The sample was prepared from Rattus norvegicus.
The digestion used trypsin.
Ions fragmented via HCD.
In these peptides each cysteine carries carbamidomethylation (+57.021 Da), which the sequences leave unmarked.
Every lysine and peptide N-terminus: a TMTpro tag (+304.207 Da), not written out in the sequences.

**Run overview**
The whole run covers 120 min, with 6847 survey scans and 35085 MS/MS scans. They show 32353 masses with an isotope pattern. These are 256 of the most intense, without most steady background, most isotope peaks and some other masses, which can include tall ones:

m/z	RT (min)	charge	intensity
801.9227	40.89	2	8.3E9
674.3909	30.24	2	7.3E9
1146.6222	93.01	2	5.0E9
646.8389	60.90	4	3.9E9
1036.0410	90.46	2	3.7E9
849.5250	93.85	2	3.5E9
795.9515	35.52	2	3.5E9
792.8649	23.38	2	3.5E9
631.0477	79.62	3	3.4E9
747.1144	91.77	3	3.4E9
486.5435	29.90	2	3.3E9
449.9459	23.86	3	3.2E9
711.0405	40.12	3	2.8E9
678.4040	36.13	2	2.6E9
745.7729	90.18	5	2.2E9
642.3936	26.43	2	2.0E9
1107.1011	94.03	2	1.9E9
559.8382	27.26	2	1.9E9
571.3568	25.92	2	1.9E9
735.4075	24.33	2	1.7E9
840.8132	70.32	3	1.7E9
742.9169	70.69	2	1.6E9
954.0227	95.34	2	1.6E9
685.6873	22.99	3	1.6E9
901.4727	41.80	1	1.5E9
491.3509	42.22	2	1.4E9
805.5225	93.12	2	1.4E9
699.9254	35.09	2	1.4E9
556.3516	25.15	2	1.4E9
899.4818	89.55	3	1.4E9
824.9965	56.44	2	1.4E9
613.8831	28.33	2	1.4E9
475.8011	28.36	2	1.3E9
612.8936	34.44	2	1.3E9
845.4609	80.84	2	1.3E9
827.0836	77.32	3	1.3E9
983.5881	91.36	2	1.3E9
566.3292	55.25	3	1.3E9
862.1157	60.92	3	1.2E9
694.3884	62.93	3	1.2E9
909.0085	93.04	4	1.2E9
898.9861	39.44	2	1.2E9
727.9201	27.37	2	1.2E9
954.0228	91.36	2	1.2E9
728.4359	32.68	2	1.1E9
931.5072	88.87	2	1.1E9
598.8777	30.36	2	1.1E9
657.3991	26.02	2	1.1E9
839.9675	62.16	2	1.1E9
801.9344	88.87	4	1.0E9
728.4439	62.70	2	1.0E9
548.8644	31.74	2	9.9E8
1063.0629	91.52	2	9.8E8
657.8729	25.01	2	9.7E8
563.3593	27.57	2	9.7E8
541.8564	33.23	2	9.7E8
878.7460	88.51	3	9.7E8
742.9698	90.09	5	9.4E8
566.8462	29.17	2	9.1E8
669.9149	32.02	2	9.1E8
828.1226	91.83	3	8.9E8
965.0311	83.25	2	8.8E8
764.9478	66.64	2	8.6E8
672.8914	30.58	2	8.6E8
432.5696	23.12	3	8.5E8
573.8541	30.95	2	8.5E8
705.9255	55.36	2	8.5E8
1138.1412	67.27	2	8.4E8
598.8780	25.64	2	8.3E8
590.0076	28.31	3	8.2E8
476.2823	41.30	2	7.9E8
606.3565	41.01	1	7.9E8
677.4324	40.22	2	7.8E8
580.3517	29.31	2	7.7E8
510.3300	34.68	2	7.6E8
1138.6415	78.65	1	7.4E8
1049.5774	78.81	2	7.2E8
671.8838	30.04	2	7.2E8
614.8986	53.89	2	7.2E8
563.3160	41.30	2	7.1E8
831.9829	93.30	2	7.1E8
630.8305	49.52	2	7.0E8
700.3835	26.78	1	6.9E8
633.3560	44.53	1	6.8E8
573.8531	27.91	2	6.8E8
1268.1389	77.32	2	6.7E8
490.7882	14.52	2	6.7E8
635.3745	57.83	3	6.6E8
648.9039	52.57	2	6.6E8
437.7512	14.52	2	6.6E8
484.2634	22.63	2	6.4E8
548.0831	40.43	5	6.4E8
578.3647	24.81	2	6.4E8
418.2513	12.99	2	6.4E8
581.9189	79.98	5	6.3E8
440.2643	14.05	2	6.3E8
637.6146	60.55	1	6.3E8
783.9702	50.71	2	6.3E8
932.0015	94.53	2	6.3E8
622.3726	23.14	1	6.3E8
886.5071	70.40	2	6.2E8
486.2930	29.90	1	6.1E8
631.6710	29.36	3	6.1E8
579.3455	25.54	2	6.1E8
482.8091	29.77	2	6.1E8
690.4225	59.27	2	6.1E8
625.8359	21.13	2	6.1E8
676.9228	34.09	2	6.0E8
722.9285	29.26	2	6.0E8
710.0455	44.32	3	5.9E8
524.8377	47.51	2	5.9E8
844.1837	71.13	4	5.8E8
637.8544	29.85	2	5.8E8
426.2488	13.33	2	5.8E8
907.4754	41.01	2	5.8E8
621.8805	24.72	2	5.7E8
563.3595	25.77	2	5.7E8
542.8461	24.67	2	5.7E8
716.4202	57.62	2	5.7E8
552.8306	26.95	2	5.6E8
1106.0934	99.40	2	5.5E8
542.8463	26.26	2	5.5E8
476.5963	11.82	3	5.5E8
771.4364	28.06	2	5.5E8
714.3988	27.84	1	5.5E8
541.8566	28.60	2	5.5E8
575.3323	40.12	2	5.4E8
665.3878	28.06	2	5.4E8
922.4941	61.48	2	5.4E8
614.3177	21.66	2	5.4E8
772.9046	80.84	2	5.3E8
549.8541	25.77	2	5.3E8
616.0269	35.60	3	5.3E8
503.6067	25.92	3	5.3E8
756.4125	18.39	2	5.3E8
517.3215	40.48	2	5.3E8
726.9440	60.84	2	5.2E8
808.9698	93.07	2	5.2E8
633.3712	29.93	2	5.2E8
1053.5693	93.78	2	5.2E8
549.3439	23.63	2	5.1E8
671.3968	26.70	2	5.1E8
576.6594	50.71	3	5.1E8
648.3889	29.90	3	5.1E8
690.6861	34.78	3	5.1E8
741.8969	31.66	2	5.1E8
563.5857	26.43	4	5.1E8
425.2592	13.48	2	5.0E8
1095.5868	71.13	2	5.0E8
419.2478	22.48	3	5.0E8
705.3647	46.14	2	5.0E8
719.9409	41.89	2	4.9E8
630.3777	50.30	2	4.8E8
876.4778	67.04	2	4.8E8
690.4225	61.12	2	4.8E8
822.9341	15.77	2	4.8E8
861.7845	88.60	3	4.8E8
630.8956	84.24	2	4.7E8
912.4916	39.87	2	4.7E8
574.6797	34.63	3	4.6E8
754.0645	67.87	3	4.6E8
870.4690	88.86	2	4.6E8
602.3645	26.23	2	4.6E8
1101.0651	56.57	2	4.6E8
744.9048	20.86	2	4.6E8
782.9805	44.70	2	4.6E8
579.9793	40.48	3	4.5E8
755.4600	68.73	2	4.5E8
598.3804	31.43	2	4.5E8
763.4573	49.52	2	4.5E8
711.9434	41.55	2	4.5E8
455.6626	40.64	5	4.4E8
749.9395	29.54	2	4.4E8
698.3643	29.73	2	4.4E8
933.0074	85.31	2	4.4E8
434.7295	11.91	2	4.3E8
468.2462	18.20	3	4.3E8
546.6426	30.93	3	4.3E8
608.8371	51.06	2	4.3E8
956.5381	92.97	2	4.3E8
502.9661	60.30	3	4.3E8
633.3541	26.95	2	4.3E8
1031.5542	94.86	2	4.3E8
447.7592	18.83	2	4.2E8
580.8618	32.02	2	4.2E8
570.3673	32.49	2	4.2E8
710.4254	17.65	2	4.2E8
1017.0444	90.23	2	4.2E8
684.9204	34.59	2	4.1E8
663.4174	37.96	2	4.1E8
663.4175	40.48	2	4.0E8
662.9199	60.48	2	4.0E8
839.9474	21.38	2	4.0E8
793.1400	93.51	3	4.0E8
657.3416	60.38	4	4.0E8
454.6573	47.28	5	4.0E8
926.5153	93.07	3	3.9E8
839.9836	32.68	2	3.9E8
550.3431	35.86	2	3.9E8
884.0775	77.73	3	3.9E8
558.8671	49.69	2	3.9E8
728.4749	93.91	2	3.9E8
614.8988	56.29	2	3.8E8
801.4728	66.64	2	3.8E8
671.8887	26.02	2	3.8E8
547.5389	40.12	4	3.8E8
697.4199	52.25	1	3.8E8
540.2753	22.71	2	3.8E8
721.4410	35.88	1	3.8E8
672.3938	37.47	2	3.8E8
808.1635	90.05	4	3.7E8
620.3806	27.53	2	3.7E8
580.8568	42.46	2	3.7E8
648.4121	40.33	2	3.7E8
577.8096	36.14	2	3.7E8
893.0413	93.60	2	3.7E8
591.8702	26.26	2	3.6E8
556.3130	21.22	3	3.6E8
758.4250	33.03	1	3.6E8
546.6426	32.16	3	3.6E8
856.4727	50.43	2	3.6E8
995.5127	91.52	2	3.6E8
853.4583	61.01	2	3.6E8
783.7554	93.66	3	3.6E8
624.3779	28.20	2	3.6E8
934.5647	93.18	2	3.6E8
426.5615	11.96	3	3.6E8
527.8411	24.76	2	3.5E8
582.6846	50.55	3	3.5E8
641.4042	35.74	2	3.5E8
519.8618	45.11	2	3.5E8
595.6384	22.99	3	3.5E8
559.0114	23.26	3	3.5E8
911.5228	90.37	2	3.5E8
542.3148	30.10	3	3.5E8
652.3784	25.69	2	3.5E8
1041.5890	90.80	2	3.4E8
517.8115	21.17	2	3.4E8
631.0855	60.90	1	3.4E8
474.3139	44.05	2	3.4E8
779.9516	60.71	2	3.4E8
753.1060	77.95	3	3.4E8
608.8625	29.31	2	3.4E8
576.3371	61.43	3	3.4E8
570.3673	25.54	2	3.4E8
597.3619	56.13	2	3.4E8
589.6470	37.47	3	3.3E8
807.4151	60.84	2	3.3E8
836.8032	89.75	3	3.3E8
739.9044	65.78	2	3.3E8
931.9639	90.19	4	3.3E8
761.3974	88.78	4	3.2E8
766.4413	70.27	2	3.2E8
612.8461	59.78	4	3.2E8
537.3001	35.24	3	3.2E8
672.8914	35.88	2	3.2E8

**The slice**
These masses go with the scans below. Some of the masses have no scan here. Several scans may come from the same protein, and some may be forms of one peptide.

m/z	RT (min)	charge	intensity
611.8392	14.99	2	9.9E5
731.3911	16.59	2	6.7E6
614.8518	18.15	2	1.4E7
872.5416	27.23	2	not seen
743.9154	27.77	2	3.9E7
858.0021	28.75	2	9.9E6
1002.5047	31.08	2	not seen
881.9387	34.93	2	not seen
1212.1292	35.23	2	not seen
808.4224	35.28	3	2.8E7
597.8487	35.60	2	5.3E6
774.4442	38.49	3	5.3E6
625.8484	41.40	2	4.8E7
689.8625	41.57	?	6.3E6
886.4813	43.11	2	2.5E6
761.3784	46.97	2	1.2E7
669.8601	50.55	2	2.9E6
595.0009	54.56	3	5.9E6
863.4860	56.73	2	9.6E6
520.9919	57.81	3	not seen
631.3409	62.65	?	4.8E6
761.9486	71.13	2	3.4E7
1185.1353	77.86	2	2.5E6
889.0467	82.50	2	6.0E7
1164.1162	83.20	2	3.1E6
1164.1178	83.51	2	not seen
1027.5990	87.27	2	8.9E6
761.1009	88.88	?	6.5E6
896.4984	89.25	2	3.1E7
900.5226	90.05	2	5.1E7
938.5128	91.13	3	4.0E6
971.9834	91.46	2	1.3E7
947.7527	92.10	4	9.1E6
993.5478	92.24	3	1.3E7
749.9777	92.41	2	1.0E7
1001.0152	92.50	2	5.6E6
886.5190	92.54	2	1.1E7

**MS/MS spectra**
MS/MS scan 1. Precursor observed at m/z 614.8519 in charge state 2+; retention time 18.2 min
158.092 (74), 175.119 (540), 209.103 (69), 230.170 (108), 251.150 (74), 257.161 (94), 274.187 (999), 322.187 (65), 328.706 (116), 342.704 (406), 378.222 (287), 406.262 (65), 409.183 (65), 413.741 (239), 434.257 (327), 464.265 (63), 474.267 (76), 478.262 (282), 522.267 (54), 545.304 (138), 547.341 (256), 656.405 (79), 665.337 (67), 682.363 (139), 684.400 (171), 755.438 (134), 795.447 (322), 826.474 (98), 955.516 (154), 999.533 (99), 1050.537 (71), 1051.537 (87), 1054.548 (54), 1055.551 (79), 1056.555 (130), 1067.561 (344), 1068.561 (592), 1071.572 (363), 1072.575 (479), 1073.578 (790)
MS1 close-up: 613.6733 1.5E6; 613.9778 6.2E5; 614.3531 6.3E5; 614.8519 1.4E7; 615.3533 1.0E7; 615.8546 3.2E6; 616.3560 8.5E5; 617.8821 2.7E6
Likeliest peptide: ELHAAEVR
Certainty: confident, 99%
Fragment annotation:
mz,ion
158.092,y1-NH3
175.119,y1
209.103,HA internal
251.150,LH internal
257.161,y2-NH3
274.187,y2
322.187,LHA internal
378.222,b4^2
406.262,a1
409.183,HAAE internal
413.741,b5^2
434.257,b1
474.267,y4
478.262,b6^2
545.304,y5
547.341,b2
656.405,a3
665.337,y6-NH3
682.363,y6
684.400,b3
755.438,b4
795.447,y7
826.474,b5
955.516,b6

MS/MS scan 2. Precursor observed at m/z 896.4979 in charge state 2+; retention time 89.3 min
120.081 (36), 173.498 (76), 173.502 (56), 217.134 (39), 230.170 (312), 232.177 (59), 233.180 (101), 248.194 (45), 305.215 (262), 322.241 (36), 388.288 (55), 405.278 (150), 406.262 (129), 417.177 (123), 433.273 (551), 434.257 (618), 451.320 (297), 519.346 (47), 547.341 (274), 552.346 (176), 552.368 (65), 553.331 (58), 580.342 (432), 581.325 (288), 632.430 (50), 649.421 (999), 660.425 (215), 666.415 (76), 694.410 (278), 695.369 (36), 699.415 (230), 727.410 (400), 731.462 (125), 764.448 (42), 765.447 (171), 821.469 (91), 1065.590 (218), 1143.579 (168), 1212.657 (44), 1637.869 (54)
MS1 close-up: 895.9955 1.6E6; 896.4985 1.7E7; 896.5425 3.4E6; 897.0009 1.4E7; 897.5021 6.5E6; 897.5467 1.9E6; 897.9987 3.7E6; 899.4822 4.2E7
Likeliest peptide: QFFPFGDPTK
Certainty: confident, 99%
Fragment annotation:
mz,ion
120.081,immonium F
305.215,intact tag
405.278,a1
417.177,PFGD internal
433.273,b1
451.320,y1
552.346,a2
552.368,y2
580.342,b2
649.421,y3
699.415,a3
727.410,b3
764.448,y4
821.469,y5
1065.590,y7
1143.579,b7
1212.657,y8

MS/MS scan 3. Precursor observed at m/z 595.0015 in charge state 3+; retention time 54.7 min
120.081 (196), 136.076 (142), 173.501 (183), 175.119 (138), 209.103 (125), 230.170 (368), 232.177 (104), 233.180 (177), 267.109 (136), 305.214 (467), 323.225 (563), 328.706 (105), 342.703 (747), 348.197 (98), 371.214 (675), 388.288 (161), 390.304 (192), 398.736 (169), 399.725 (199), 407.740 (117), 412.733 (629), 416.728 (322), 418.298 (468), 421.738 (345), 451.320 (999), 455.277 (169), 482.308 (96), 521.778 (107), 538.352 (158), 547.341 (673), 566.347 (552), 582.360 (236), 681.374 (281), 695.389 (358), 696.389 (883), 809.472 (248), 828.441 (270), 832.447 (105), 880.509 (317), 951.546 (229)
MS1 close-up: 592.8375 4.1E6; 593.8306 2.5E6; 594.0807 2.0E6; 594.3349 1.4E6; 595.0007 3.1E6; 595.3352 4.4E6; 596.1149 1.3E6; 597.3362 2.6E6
Likeliest peptide: LEHGTLFDDK
Certainty: confident, 99%
Fragment annotation:
mz,ion
120.081,immonium F
267.109,EH internal
305.214,intact tag
342.703,b3^2
371.214,b4^2
390.304,a1
412.733,b5-H2O^2
418.298,b1
421.738,b5^2
451.320,y1
547.341,b2
566.347,y2
681.374,y3
828.441,y4

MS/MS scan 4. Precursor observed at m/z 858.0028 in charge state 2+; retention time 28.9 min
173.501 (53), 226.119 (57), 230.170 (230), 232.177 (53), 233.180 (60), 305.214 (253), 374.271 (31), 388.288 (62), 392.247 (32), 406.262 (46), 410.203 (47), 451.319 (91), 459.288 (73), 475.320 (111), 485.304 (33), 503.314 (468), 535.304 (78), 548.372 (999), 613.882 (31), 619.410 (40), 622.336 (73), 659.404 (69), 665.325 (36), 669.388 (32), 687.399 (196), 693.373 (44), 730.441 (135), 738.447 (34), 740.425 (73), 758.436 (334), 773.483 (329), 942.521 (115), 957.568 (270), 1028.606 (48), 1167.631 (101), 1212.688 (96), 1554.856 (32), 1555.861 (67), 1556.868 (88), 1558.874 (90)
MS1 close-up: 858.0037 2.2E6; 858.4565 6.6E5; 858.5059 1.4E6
Likeliest peptide: PTPSAPSPQPK
Certainty: confident, 99%
Fragment annotation:
mz,ion
226.119,PQ internal
305.214,intact tag
374.271,a1
410.203,PSPQ internal
451.319,y1
475.320,a2
485.304,b2-H2O
503.314,b2
548.372,y2
659.404,y3-NH3
669.388,b4-H2O
687.399,b4
730.441,a5
740.425,b5-H2O
758.436,b5
773.483,y4
942.521,b7
957.568,y6
1028.606,y7
1167.631,b9
1212.688,y9

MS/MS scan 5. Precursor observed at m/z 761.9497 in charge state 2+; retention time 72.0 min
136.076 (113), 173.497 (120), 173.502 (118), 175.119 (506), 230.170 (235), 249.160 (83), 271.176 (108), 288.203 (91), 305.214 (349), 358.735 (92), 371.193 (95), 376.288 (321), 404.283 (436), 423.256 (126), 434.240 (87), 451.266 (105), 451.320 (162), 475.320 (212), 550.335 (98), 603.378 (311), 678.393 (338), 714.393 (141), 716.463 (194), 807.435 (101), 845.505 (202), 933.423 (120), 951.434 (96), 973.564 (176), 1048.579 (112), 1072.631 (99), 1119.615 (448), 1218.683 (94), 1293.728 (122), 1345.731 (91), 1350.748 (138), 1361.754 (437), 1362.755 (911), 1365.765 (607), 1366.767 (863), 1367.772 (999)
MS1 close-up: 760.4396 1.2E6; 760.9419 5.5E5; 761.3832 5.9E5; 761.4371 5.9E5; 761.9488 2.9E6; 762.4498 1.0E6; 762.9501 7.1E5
Likeliest peptide: VAQLEQVYIR
Certainty: confident, 99%
Fragment annotation:
mz,ion
136.076,immonium Y
175.119,y1
271.176,y2-NH3
288.203,y2
305.214,intact tag
371.193,QLE internal
376.288,a1
404.283,b1
434.240,y3-NH3
451.266,y3
475.320,b2
550.335,y4
603.378,b3
678.393,y5
716.463,b4
807.435,y6
845.505,b5
973.564,b6
1048.579,y8
1072.631,b7
1119.615,y9

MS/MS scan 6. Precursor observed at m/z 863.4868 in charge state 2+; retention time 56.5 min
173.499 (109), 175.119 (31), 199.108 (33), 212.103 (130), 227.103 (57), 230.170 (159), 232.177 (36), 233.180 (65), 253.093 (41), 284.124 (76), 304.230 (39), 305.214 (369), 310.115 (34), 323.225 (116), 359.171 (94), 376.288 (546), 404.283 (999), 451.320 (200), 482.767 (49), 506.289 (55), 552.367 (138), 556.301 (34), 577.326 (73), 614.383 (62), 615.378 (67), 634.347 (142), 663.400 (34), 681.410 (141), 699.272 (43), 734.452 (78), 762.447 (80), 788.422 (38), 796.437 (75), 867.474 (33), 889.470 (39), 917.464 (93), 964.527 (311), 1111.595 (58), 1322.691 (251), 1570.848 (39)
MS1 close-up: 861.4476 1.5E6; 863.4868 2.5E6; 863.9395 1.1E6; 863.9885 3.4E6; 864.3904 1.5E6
Likeliest peptide: VPNFPADETK
Certainty: confident, 99%
Fragment annotation:
mz,ion
212.103,PN internal
284.124,PAD internal
305.214,intact tag
359.171,PNF internal
376.288,a1
404.283,b1
451.320,y1
482.767,y6^2
552.367,y2
556.301,y7^2
615.378,b3
663.400,y3-H2O
681.410,y3
734.452,a4
762.447,b4
796.437,y4
867.474,y5
964.527,y6
1111.595,y7
1322.691,y9

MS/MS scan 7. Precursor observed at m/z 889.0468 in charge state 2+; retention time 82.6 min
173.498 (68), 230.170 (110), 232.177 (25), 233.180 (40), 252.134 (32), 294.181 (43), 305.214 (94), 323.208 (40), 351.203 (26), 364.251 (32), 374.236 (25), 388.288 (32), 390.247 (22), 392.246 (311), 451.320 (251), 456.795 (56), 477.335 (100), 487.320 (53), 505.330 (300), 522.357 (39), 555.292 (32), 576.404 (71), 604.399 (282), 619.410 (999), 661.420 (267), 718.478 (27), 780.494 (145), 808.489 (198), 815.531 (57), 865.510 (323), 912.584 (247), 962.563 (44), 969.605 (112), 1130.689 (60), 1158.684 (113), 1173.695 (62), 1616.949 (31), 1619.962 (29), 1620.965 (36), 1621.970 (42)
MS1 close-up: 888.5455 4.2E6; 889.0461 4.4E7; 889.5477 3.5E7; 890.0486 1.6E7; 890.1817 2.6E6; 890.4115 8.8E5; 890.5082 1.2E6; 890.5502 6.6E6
Likeliest peptide: SLVGFGPPVPAK
Certainty: confident, 99%
Fragment annotation:
mz,ion
252.134,GPP internal
294.181,PPV internal
305.214,intact tag
351.203,GPPV internal
364.251,a1
392.246,b1
451.320,y1
456.795,y6^2
477.335,a2
487.320,b2-H2O
505.330,b2
522.357,y2
576.404,a3
604.399,b3
619.410,y3
661.420,b4
718.478,y4
780.494,a5
808.489,b5
815.531,y5
865.510,b6
912.584,y6
962.563,b7
969.605,y7
1130.689,a9
1158.684,b9
1173.695,y9

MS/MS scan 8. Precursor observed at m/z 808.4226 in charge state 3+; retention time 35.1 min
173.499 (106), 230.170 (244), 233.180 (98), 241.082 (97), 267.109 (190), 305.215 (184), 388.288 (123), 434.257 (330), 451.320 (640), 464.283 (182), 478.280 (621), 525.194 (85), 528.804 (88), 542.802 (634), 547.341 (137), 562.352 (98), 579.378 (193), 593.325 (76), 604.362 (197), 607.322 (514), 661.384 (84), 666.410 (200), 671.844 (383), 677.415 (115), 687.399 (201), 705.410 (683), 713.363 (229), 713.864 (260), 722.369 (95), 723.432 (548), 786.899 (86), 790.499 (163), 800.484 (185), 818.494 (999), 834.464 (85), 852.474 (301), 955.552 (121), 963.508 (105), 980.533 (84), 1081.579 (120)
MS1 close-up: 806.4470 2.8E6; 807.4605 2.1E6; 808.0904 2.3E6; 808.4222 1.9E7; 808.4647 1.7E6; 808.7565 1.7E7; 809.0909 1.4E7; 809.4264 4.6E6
Likeliest peptide: ELGTLHEEETQEGSQK
Certainty: confident, 99%
Fragment annotation:
mz,ion
267.109,HE internal
305.215,intact tag
434.257,b1
451.320,y1
478.280,b6^2
525.194,HEEE internal
542.802,b7^2
547.341,b2
562.352,y2-NH3
579.378,y2
604.362,b3
607.322,b8^2
666.410,y3
671.844,b9^2
677.415,a4
687.399,b4-H2O
705.410,b4
713.363,b10-H2O^2
713.864,b10-H2O^2 13C
722.369,b10^2
723.432,y4
790.499,a5
800.484,b5-H2O
818.494,b5
834.464,y5-H2O
852.474,y5
955.552,b6
963.508,y6-NH3
980.533,y6
1081.579,y7

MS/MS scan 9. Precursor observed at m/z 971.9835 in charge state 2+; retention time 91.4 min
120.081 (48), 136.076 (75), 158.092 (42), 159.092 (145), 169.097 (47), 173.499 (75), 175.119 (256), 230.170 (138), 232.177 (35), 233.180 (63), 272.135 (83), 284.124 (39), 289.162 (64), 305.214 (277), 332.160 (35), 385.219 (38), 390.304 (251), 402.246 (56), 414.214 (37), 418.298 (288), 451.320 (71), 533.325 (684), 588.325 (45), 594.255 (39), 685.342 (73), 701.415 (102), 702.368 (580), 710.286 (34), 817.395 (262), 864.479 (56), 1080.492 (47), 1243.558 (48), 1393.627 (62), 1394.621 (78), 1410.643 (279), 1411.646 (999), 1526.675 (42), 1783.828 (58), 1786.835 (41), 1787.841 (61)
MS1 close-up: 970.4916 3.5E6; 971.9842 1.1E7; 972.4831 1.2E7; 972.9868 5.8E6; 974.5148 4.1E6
Likeliest peptide: IDPAYFDDNWLNR
Certainty: confident, 99%
Fragment annotation:
mz,ion
120.081,immonium F
136.076,immonium Y
158.092,y1-NH3
159.092,immonium W
169.097,PA internal
175.119,y1
272.135,y2-NH3
284.124,DPA internal
289.162,y2
305.214,intact tag
332.160,PAY internal
385.219,y3-NH3
390.304,a1
402.246,y3
414.214,NWL internal
418.298,b1
533.325,b2
588.325,y4
594.255,PAYFD internal
685.342,y5-NH3
701.415,b4
702.368,y5
817.395,y6
864.479,b5
1393.627,y11-NH3
1394.621,y11-NH3 13C
1410.643,y11

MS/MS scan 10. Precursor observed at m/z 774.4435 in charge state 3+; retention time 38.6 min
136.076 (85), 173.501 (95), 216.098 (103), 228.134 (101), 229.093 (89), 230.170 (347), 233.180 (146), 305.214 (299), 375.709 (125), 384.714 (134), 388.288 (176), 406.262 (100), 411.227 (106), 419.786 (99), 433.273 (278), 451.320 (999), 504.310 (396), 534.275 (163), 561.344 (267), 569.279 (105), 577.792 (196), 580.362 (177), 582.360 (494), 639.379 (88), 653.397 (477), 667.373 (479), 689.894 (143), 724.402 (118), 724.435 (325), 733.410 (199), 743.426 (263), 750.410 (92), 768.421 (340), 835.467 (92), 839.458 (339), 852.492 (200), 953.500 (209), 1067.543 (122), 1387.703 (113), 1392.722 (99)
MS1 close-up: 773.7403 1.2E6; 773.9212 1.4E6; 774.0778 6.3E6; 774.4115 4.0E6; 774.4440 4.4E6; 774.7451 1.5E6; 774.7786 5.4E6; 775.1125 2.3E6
Likeliest peptide: TKPADEQSIYEK
Certainty: confident, 99%
Fragment annotation:
mz,ion
136.076,immonium Y
305.214,intact tag
406.262,b1
419.786,b2^2
451.320,y1
561.344,b5^2
580.362,y2
689.894,b7^2
724.402,b8-H2O^2
733.410,b8^2
743.426,y3

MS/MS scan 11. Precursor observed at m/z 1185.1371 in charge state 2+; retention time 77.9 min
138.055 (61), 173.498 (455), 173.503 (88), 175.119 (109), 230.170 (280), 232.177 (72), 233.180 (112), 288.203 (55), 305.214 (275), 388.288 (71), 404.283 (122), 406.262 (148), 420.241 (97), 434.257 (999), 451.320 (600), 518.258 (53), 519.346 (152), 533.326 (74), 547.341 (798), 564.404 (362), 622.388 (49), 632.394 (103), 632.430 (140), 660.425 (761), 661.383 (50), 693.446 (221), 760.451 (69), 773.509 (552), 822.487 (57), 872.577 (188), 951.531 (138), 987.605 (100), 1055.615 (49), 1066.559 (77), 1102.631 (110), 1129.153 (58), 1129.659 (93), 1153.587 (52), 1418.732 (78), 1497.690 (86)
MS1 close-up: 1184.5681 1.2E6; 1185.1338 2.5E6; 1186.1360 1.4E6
Likeliest peptide: EIILVDDNSDEEELK
Certainty: confident, 99%
Fragment annotation:
mz,ion
305.214,intact tag
406.262,a1
434.257,b1
451.320,y1
519.346,a2
547.341,b2
564.404,y2
632.430,a3
660.425,b3
693.446,y3
773.509,b4
822.487,y4
872.577,b5
951.531,y5
987.605,b6
1066.559,y6
1102.631,b7
1153.587,y7
1418.732,b10
1497.690,y10

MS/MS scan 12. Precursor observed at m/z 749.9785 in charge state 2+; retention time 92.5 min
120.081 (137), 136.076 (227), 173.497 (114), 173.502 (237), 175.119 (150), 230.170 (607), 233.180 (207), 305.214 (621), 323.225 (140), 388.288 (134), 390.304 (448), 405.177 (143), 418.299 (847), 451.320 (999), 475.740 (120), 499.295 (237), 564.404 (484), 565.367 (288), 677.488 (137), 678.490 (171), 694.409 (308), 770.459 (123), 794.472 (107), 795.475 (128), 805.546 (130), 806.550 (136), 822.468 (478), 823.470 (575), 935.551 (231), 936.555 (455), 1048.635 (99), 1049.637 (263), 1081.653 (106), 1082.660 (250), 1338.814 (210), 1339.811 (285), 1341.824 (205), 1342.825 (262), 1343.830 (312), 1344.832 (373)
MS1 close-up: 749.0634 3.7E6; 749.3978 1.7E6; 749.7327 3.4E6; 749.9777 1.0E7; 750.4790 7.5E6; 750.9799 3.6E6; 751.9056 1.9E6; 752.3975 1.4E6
Likeliest peptide: LFEQILK
Certainty: confident, 99%
Fragment annotation:
mz,ion
120.081,immonium F
305.214,intact tag
390.304,a1
405.177,FEQ internal
418.299,b1
451.320,y1
564.404,y2
565.367,b2
677.488,y3
694.409,b3
794.472,a4
805.546,y4
822.468,b4
935.551,b5
1048.635,b6
1081.653,y6

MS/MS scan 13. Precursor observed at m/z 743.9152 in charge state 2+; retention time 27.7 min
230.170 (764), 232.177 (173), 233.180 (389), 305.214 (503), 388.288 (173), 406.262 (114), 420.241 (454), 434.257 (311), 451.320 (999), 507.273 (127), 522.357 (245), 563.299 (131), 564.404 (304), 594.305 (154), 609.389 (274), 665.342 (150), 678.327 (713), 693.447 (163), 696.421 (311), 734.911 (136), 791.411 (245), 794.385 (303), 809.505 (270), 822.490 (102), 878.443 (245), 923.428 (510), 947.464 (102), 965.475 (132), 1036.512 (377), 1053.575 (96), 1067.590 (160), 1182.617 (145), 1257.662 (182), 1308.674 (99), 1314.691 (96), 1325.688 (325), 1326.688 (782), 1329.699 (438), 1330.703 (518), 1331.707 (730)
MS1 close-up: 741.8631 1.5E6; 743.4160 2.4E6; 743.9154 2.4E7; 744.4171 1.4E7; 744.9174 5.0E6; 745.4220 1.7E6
Likeliest peptide: EEDLSSAK
Certainty: confident, 99%
Fragment annotation:
mz,ion
305.214,intact tag
406.262,a1
434.257,b1
451.320,y1
522.357,y2
563.299,b2
609.389,y3
678.327,b3
696.421,y4
734.911,prec-H2O^2
791.411,b4
809.505,y5
878.443,b5
947.464,b6-H2O
965.475,b6
1036.512,b7
1053.575,y7

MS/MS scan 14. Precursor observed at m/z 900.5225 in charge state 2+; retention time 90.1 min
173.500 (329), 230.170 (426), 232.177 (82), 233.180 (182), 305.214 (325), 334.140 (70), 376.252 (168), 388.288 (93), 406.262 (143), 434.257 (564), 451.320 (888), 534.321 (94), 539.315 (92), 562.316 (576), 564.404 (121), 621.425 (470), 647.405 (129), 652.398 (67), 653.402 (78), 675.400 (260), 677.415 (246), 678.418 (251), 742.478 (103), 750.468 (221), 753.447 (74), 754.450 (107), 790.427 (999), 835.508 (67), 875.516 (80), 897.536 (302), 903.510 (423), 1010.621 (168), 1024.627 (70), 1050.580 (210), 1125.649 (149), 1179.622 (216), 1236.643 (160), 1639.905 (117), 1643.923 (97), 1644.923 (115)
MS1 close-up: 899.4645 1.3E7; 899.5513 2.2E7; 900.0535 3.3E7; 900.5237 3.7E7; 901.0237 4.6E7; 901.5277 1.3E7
Likeliest peptide: EQIDIFEGIK
Certainty: confident, 99%
Fragment annotation:
mz,ion
305.214,intact tag
334.140,FEG internal
406.262,a1
434.257,b1
451.320,y1
534.321,a2
562.316,b2
564.404,y2
621.425,y3
647.405,a3
675.400,b3
750.468,y4
790.427,b4
875.516,a5
897.536,y5
903.510,b5
1010.621,y6
1050.580,b6
1125.649,y7
1179.622,b7
1236.643,b8

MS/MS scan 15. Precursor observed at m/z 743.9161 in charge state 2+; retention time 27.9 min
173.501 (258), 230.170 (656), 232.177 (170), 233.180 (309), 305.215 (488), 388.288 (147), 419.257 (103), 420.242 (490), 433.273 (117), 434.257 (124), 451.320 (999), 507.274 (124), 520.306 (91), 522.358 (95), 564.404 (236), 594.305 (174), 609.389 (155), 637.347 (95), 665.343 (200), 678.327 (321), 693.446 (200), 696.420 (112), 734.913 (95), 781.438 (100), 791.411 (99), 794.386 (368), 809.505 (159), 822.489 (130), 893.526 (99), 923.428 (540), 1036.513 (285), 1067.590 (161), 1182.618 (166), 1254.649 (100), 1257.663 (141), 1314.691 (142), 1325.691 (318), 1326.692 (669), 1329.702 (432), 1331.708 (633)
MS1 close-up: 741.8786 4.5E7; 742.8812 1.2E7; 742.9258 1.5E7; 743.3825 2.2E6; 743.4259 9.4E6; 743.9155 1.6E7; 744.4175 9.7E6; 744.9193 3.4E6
Same precursor as scan 13 and at about the same time. Recurring here: that scan's b3, b4, b7, y1, y2, y3, y4 and y5.
Likeliest peptide: EEDLSSAK
Certainty: confident, 99%
Fragment annotation:
mz,ion
305.215,intact tag
434.257,b1
451.320,y1
522.358,y2
609.389,y3
678.327,b3
696.420,y4
734.913,prec-H2O^2
791.411,b4
809.505,y5
1036.513,b7

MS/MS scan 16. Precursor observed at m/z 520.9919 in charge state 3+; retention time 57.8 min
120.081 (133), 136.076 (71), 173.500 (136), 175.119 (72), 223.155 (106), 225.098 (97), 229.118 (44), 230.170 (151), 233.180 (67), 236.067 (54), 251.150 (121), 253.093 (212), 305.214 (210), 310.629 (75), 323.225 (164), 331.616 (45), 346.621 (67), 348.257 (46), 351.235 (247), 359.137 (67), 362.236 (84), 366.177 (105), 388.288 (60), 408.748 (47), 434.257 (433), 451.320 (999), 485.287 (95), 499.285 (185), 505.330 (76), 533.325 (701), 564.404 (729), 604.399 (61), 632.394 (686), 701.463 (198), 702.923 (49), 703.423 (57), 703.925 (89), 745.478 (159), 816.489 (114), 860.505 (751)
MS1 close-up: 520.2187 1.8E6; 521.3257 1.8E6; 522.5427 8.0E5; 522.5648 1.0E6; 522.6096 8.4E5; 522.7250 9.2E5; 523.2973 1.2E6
Likeliest peptide: EVVLDHLK
Certainty: confident, 99%
Fragment annotation:
mz,ion
223.155,HL-CO internal
225.098,DH-CO internal
229.118,LD internal
251.150,HL internal
253.093,DH internal
305.214,intact tag
351.235,y3^2
366.177,LDH internal
408.748,y4^2
434.257,b1
451.320,y1
499.285,b6^2
505.330,a2
533.325,b2
564.404,y2
604.399,a3
632.394,b3
701.463,y3
745.478,b4
816.489,y4
860.505,b5

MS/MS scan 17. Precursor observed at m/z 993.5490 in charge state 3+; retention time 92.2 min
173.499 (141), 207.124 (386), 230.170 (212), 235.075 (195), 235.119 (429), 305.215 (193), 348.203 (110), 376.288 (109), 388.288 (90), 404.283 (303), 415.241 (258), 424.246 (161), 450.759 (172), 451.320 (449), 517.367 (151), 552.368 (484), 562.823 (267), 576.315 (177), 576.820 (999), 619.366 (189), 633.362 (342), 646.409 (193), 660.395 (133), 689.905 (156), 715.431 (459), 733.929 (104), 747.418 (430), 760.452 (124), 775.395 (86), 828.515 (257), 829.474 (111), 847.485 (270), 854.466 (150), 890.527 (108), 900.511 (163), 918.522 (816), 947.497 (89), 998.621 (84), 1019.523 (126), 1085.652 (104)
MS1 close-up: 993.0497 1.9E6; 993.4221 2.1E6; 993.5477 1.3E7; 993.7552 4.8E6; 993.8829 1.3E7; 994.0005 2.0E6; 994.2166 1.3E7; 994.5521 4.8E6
Likeliest peptide: VLENSAPHLLDVDADSGLLYTK
Certainty: confident, 99%
Fragment annotation:
mz,ion
207.124,PH-CO internal
235.119,PH internal
305.215,intact tag
348.203,PHL internal
376.288,a1
404.283,b1
451.320,y1
517.367,b2
552.368,y2
576.315,PHLLD internal
576.820,b8^2
633.362,b9^2
646.409,b3
689.905,b10^2
715.431,y3
747.418,b11^2
760.452,b4
828.515,y4
829.474,b5-H2O
847.485,b5
854.466,b13^2
890.527,a6
900.511,b6-H2O
918.522,b6
947.497,b15^2
998.621,y6
1019.523,b17^2
1085.652,y7

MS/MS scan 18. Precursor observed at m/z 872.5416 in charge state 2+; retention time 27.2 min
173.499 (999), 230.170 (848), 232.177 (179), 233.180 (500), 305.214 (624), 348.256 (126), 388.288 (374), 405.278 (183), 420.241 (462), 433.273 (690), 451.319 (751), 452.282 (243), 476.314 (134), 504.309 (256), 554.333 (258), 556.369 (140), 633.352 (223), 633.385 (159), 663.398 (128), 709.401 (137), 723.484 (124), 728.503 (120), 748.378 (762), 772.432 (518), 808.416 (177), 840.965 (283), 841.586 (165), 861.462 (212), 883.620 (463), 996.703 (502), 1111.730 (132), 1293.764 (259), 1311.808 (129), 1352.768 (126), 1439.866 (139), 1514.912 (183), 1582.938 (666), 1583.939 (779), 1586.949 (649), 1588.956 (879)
Likeliest peptide: QAEDIKK
Certainty: confident, 99%
Fragment annotation:
mz,ion
305.214,intact tag
405.278,a1
433.273,b1
451.319,y1
476.314,a2
504.309,b2
556.369,y4^2
633.352,b3
748.378,b4
861.462,b5
883.620,y2
996.703,y3
1111.730,y4
1293.764,b6
1311.808,y6

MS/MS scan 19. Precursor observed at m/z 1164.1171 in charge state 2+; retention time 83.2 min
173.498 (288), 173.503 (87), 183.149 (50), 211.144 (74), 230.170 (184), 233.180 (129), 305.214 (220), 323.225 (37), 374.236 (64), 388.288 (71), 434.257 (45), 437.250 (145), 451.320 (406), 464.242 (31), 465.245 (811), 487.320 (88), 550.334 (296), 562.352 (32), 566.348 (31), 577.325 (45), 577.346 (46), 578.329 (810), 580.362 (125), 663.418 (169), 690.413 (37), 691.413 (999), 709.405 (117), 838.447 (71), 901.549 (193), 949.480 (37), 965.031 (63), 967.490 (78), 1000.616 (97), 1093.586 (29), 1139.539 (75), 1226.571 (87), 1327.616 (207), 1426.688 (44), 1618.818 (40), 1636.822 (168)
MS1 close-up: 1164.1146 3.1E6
Likeliest peptide: CILPLVTSGDEEEEK
Certainty: confident, 99%
Fragment annotation:
mz,ion
183.149,LP-CO internal
211.144,LP internal
305.214,intact tag
437.250,a1
451.320,y1
465.245,b1
550.334,a2
562.352,y2-H2O
578.329,b2
580.362,y2
663.418,a3
691.413,b3
709.405,y3
838.447,y4
901.549,b5
949.480,y5-H2O
967.490,y5
1000.616,b6
1139.539,y7
1226.571,y8
1327.616,y9
1426.688,y10
1618.818,b12
1636.822,y12

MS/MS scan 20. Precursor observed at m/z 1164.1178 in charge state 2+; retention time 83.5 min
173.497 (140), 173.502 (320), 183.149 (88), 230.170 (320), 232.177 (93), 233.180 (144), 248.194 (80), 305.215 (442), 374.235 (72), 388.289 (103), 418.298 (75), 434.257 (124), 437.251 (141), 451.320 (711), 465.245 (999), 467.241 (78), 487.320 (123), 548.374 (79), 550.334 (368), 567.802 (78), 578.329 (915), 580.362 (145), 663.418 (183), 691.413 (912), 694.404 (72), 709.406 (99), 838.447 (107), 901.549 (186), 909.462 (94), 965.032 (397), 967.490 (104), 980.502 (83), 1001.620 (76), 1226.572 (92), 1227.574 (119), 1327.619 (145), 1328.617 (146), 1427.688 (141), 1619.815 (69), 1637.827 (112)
Same precursor as scan 19 and at about the same time. The peaks in common include that scan's b5, y1, y2, y3, y4, y5, y8 and y9.
Likeliest peptide: CILPLVTSGDEEEEK
Certainty: confident, 99%
Fragment annotation:
mz,ion
305.215,intact tag
437.251,a1
451.320,y1
465.245,b1
550.334,a2
578.329,b2
580.362,y2
663.418,a3
691.413,b3
709.406,y3
838.447,y4
901.549,b5
967.490,y5
1226.572,y8
1227.574,y8 13C
1327.619,y9
1328.617,y9 13C

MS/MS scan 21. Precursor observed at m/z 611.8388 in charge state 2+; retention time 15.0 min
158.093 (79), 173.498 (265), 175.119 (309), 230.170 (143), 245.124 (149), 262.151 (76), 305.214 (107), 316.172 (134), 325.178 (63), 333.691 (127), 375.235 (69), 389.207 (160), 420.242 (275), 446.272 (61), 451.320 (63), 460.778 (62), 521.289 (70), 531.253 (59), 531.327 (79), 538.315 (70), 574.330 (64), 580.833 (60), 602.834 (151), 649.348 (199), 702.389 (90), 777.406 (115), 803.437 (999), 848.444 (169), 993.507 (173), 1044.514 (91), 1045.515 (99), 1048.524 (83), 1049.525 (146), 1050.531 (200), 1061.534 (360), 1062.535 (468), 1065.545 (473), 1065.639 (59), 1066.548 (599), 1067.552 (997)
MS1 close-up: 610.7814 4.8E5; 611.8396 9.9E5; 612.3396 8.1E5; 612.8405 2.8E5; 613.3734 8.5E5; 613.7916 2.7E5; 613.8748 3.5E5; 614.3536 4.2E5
Likeliest peptide: DTQQALSR
Certainty: confident, 99%
Fragment annotation:
mz,ion
158.093,y1-NH3
175.119,y1
245.124,y2-NH3
262.151,y2
305.214,intact tag
375.235,y3
420.242,b1
446.272,y4
521.289,b2
574.330,y5
602.834,prec-H2O^2
649.348,b3
702.389,y6
777.406,b4
803.437,y7
848.444,b5

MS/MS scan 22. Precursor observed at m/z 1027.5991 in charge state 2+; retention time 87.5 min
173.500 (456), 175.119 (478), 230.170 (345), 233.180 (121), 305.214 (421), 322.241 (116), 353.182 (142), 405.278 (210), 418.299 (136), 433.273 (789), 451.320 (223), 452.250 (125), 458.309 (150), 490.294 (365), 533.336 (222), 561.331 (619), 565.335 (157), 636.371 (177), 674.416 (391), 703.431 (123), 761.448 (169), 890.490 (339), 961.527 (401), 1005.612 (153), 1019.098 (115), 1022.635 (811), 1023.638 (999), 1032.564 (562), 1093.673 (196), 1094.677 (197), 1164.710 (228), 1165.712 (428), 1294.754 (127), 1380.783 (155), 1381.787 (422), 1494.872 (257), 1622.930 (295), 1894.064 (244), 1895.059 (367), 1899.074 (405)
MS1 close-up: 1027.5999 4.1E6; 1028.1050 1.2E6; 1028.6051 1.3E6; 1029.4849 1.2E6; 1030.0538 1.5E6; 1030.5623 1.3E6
Likeliest peptide: QGALSEAAPPGTVIALVR
Certainty: confident, 99%
Fragment annotation:
mz,ion
175.119,y1
305.214,intact tag
353.182,PPGT internal
405.278,a1
433.273,b1
452.250,PPGTV internal
458.309,y4
490.294,b2
533.336,a3
561.331,b3
565.335,PPGTVI internal
674.416,b4
761.448,b5
890.490,b6
961.527,b7
1005.612,y10-NH3
1022.635,y10
1023.638,y10 13C
1032.564,b8
1093.673,y11
1094.677,y11 13C
1164.710,y12
1380.783,y14

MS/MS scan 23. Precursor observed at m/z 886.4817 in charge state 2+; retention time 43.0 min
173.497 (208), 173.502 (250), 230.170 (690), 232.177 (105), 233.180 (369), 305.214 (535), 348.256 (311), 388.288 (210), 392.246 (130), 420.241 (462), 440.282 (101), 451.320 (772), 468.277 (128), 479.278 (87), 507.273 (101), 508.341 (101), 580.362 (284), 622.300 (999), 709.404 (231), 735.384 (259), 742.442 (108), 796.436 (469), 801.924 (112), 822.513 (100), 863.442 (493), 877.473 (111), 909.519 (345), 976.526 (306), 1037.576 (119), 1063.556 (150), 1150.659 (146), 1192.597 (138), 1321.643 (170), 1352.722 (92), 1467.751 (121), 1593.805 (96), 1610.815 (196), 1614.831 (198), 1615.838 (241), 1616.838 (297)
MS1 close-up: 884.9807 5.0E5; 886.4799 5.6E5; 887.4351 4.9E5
Likeliest peptide: DSDLQLSEEK
Certainty: confident, 99%
Fragment annotation:
mz,ion
305.214,intact tag
392.246,a1
420.241,b1
451.320,y1
479.278,a2
507.273,b2
580.362,y2
622.300,b3
709.404,y3
735.384,b4
796.436,y4
863.442,b5
877.473,prec-H2O^2
909.519,y5
976.526,b6
1037.576,y6
1063.556,b7
1150.659,y7
1192.597,b8
1321.643,b9
1352.722,y9

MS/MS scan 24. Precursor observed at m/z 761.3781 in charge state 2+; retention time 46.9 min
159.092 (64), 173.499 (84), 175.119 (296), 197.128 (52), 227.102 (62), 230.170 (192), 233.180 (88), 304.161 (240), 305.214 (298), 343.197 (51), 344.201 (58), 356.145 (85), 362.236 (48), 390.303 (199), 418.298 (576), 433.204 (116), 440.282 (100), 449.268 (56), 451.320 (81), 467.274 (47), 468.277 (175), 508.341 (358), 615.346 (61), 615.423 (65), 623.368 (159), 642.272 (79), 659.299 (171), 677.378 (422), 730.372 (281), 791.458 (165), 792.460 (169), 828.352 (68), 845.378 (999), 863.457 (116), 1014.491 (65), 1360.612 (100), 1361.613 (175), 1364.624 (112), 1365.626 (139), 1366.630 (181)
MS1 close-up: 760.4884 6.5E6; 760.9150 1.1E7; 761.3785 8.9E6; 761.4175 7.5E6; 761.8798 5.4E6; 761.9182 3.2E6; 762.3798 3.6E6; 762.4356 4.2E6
Likeliest peptide: GSLDWPEEER
Certainty: confident, 99%
Fragment annotation:
mz,ion
159.092,immonium W
175.119,y1
304.161,y2
305.214,intact tag
356.145,PEE internal
362.236,b1
433.204,y3
449.268,b2
642.272,y5-NH3
659.299,y5
677.378,b4
828.352,y6-NH3
845.378,y6
863.457,b5

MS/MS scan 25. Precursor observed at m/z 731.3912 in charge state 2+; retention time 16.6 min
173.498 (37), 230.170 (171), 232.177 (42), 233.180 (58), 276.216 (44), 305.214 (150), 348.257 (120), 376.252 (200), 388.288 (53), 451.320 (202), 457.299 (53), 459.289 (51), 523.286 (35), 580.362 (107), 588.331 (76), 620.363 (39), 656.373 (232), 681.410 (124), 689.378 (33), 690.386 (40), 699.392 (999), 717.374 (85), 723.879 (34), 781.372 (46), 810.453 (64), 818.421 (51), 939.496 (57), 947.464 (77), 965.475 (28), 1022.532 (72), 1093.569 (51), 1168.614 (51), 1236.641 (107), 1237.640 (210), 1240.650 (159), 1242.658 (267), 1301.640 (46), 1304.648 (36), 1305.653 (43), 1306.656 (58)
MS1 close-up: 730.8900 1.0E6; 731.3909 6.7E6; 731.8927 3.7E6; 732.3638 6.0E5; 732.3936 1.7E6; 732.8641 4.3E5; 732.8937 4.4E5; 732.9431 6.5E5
Likeliest peptide: AM[+15.9949]EETEK
Certainty: confident, 99%
Fragment annotation:
mz,ion
305.214,intact tag
348.257,a1
376.252,b1
451.320,y1
459.289,b2-CH4SO
523.286,b2
580.362,y2
588.331,b3-CH4SO
681.410,y3
699.392,prec-CH4SO^2
717.374,b4-CH4SO
781.372,b4
810.453,y4
818.421,b5-CH4SO
939.496,y5
947.464,b6-CH4SO
1022.532,y6-CH4SO

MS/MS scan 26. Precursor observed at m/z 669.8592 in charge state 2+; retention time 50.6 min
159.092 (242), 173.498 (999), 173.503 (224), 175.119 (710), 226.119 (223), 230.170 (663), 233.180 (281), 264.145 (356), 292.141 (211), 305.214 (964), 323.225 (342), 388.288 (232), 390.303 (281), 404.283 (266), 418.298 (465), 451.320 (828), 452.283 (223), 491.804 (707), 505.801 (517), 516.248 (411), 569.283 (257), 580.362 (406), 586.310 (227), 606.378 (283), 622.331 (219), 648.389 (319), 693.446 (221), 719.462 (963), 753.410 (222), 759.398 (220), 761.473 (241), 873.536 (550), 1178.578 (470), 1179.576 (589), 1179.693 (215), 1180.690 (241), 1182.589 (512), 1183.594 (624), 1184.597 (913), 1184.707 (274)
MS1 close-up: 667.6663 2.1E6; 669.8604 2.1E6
Likeliest peptide: FETAPGAWR
Certainty: tentative, 60%
Fragment annotation:
mz,ion
159.092,immonium W
175.119,y1
305.214,intact tag
452.283,b1
569.283,y5-NH3
586.310,y5
753.410,b4

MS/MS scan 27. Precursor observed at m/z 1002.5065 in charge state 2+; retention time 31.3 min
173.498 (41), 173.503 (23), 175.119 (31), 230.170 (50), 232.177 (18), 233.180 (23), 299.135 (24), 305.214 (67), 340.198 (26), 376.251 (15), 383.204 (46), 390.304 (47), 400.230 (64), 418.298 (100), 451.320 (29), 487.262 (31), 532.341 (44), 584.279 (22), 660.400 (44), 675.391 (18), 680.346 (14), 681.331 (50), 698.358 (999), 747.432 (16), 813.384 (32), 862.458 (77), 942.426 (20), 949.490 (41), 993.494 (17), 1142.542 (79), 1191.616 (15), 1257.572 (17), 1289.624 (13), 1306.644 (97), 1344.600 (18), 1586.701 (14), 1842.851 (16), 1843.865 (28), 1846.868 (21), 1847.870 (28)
Likeliest peptide: LNQSDSIEDPNSPAGR
Certainty: fairly confident, 90%
Fragment annotation:
mz,ion
175.119,y1
299.135,PNS internal
305.214,intact tag
383.204,y4-NH3
390.304,a1
400.230,y4
418.298,b1
487.262,y5
532.341,b2
584.279,y6-NH3
660.400,b3
680.346,y7-H2O
681.331,y7-NH3
698.358,y7
747.432,b4
813.384,y8
862.458,b5
942.426,y9
949.490,b6
993.494,prec-H2O^2
1142.542,y11
1191.616,b8
1257.572,y12
1289.624,b9-NH3
1306.644,b9
1344.600,y13
1586.701,y15

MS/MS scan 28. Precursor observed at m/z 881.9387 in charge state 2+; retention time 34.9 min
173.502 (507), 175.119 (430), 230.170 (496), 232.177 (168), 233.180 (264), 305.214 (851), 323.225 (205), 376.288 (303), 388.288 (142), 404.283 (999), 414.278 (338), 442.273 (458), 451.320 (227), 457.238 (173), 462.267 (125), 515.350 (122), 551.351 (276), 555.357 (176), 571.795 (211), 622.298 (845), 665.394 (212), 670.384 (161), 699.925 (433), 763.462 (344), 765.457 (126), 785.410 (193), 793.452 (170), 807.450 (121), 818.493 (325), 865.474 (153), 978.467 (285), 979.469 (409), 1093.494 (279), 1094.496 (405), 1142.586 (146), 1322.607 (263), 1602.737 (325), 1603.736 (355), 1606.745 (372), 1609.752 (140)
Likeliest peptide: HLDDQLDCSSLR
Certainty: confident, 99%
Fragment annotation:
mz,ion
175.119,y1
305.214,intact tag
414.278,a1
442.273,b1
462.267,y4
555.357,b2
622.298,y5
670.384,b3
785.410,b4
978.467,y8
1093.494,y9

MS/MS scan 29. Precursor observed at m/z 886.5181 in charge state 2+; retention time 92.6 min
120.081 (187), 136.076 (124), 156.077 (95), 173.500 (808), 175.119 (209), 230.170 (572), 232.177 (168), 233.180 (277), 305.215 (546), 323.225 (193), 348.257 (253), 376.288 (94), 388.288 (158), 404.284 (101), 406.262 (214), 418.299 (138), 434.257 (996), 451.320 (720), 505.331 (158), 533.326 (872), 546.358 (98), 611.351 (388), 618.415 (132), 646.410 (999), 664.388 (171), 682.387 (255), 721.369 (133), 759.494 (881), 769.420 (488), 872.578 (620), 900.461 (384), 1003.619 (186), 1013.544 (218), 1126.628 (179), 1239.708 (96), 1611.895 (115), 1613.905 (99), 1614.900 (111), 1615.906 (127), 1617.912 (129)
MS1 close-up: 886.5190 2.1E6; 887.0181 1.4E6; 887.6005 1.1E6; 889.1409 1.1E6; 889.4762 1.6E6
Likeliest peptide: EVLLLMSACK
Certainty: confident, 99%
Fragment annotation:
mz,ion
305.215,intact tag
406.262,a1
434.257,b1
451.320,y1
505.331,a2
533.326,b2
611.351,y2
618.415,a3
646.410,b3
682.387,y3
759.494,b4
769.420,y4
872.578,b5
900.461,y5
1003.619,b6
1013.544,y6
1126.628,y7
1239.708,y8

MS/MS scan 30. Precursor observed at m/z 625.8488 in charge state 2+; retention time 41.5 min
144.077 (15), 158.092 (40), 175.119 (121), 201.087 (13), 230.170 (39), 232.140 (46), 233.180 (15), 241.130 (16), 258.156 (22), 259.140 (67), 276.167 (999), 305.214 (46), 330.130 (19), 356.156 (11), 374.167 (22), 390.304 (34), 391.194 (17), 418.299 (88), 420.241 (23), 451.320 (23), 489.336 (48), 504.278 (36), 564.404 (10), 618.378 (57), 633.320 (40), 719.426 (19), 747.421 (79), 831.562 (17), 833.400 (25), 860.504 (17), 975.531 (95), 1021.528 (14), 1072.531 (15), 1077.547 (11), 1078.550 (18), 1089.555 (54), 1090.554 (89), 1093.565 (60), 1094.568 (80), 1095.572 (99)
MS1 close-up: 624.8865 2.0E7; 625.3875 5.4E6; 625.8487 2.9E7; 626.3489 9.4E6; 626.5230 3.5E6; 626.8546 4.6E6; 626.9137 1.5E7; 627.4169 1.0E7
Likeliest peptide: LAEELDTR
Certainty: confident, 99%
Fragment annotation:
mz,ion
158.092,y1-NH3
175.119,y1
201.087,AE internal
258.156,y2-H2O
259.140,y2-NH3
276.167,y2
305.214,intact tag
330.130,AEE internal
374.167,y3-NH3
390.304,a1
391.194,y3
418.299,b1
489.336,b2
504.278,y4
618.378,b3
633.320,y5
719.426,a4
747.421,b4
833.400,y7
860.504,b5
975.531,b6

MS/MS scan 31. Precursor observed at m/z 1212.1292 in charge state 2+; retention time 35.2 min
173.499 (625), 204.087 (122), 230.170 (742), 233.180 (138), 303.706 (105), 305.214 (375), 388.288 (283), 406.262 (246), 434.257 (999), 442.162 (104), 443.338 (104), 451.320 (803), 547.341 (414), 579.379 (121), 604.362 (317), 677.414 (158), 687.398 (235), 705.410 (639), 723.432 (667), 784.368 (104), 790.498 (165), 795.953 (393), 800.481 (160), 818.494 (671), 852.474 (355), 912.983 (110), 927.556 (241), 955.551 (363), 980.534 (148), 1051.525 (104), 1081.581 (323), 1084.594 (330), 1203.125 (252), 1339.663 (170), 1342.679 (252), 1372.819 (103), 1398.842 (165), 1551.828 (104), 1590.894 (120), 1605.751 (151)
The same neutral mass as scan 8, in a different charge state and at about the same time. Recurring here: that scan's b5, b6, y1, y2, y4, y5, y6 and y7.
Likeliest peptide: ELGTLHEEETQEGSQK
Certainty: confident, 99%
Fragment annotation:
mz,ion
305.214,intact tag
406.262,a1
434.257,b1
451.320,y1
547.341,b2
579.379,y2
604.362,b3
677.414,a4
687.398,b4-H2O
705.410,b4
723.432,y4
790.498,a5
800.481,b5-H2O
818.494,b5
852.474,y5
927.556,a6
955.551,b6
980.534,y6
1081.581,y7
1084.594,b7
1203.125,prec-H2O^2
1339.663,y9
1342.679,b9

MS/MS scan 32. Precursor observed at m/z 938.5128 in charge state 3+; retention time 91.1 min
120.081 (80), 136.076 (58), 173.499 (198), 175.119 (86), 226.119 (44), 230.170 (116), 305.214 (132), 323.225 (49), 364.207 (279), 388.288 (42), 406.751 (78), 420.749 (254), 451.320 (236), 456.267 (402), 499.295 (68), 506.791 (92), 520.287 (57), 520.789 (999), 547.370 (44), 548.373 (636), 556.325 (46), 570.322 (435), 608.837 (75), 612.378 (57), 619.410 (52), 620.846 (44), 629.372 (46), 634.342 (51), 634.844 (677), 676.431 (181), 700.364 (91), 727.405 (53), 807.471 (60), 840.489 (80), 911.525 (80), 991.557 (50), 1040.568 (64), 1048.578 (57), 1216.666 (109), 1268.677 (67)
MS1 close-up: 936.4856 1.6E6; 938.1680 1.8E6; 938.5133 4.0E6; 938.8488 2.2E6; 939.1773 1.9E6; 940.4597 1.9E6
Likeliest peptide: GHIDLAEVEMVVPAGPSMGAPK
Certainty: confident, 99%
Fragment annotation:
mz,ion
226.119,PAG internal
305.214,intact tag
364.207,b4^2
420.749,b5^2
451.320,y1
456.267,b6^2
499.295,b2
520.789,b7^2
548.373,y2
570.322,b8^2
608.837,y10^2
612.378,b3
619.410,y3
634.844,b9^2
676.431,y4
700.364,b10^2
727.405,b4
807.471,y5
840.489,b5
911.525,b6
991.557,y7
1040.568,b7
1048.578,y8
1216.666,y10
1268.677,b9

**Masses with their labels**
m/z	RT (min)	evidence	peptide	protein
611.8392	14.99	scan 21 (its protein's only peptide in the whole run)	DTQQALSR	Dapk1 (rests on one peptide)
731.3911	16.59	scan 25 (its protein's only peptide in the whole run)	AM[+15.9949]EETEK	Cbarp (rests on one peptide)
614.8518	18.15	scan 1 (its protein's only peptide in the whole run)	ELHAAEVR	Stmn3 (rests on one peptide)
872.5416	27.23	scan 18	QAEDIKK	Camk1d
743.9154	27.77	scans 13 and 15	EEDLSSAK	Erlec1
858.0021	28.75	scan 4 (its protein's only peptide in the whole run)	PTPSAPSPQPK	Th (rests on one peptide)
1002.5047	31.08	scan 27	LNQSDSIEDPNSPAGR	Hook3
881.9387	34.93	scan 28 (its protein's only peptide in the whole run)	HLDDQLDCSSLR	Trappc10 (rests on one peptide)
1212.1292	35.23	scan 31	ELGTLHEEETQEGSQK	Uggt1
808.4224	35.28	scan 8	ELGTLHEEETQEGSQK	Uggt1
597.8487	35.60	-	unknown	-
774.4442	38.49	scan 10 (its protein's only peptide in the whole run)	TKPADEQSIYEK	Smarcad1 (rests on one peptide)
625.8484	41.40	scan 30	LAEELDTR	Nedd4
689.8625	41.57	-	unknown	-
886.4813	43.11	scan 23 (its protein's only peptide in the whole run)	DSDLQLSEEK	Ppp4r2 (rests on one peptide)
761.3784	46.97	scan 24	GSLDWPEEER	Cep170b
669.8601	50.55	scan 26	FETAPGAWR (uncertain)	Ubap2l, if the peptide is right
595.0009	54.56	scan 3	LEHGTLFDDK	Sbf2
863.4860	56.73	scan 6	VPNFPADETK	Qars1
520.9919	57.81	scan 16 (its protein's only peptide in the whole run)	EVVLDHLK	Hltf (rests on one peptide)
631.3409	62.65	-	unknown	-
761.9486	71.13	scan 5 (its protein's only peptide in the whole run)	VAQLEQVYIR	Snrpd3 (rests on one peptide)
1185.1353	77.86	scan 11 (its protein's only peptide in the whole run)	EIILVDDNSDEEELK	Galnt17 (rests on one peptide)
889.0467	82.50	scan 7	SLVGFGPPVPAK	Srcin1
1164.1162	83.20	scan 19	CILPLVTSGDEEEEK	Erlec1
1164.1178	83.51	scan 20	CILPLVTSGDEEEEK	Erlec1
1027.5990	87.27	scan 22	QGALSEAAPPGTVIALVR	Pcdh17
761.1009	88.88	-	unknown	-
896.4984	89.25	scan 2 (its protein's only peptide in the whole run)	QFFPFGDPTK	Ncs1 (rests on one peptide)
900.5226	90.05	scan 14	EQIDIFEGIK	Suclg2
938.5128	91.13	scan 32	GHIDLAEVEMVVPAGPSMGAPK	Sbf2
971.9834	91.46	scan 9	IDPAYFDDNWLNR	Hook3
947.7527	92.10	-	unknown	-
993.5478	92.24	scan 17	VLENSAPHLLDVDADSGLLYTK	Pcdh17
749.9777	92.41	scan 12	LFEQILK	Camk1d
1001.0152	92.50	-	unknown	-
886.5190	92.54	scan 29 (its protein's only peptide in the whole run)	EVLLLMSACK	Synpr (rests on one peptide)

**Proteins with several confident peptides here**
- Scans 3 and 32: 2 peptides of SET binding factor 2 (Sbf2, A0A8I6A009). These scans cover residues 1576-1585 and 1842-1863 of its 1904 residues.
- Scans 9 and 27: 2 peptides of Protein Hook homolog 3 (Hook3, A0A8I5ZWS4). These scans cover residues 48-60 and 227-242 of its 725 residues.
- Scans 12 and 18: 2 peptides of calcium/calmodulin-dependent protein kinase (Camk1d, A6JLY7). These scans cover residues 15-21 and 229-235 of its 385 residues.
- Scans 13, 15, 19 and 20: 2 peptides of Endoplasmic reticulum lectin (Erlec1, A6JQD3). These scans cover residues 79-93 and 292-299 of its 482 residues.
- Scans 17 and 22: 2 peptides of Protocadherin 17 (Predicted) (Pcdh17, A6HU20). These scans cover residues 67-88 and 359-376 of its 1208 residues.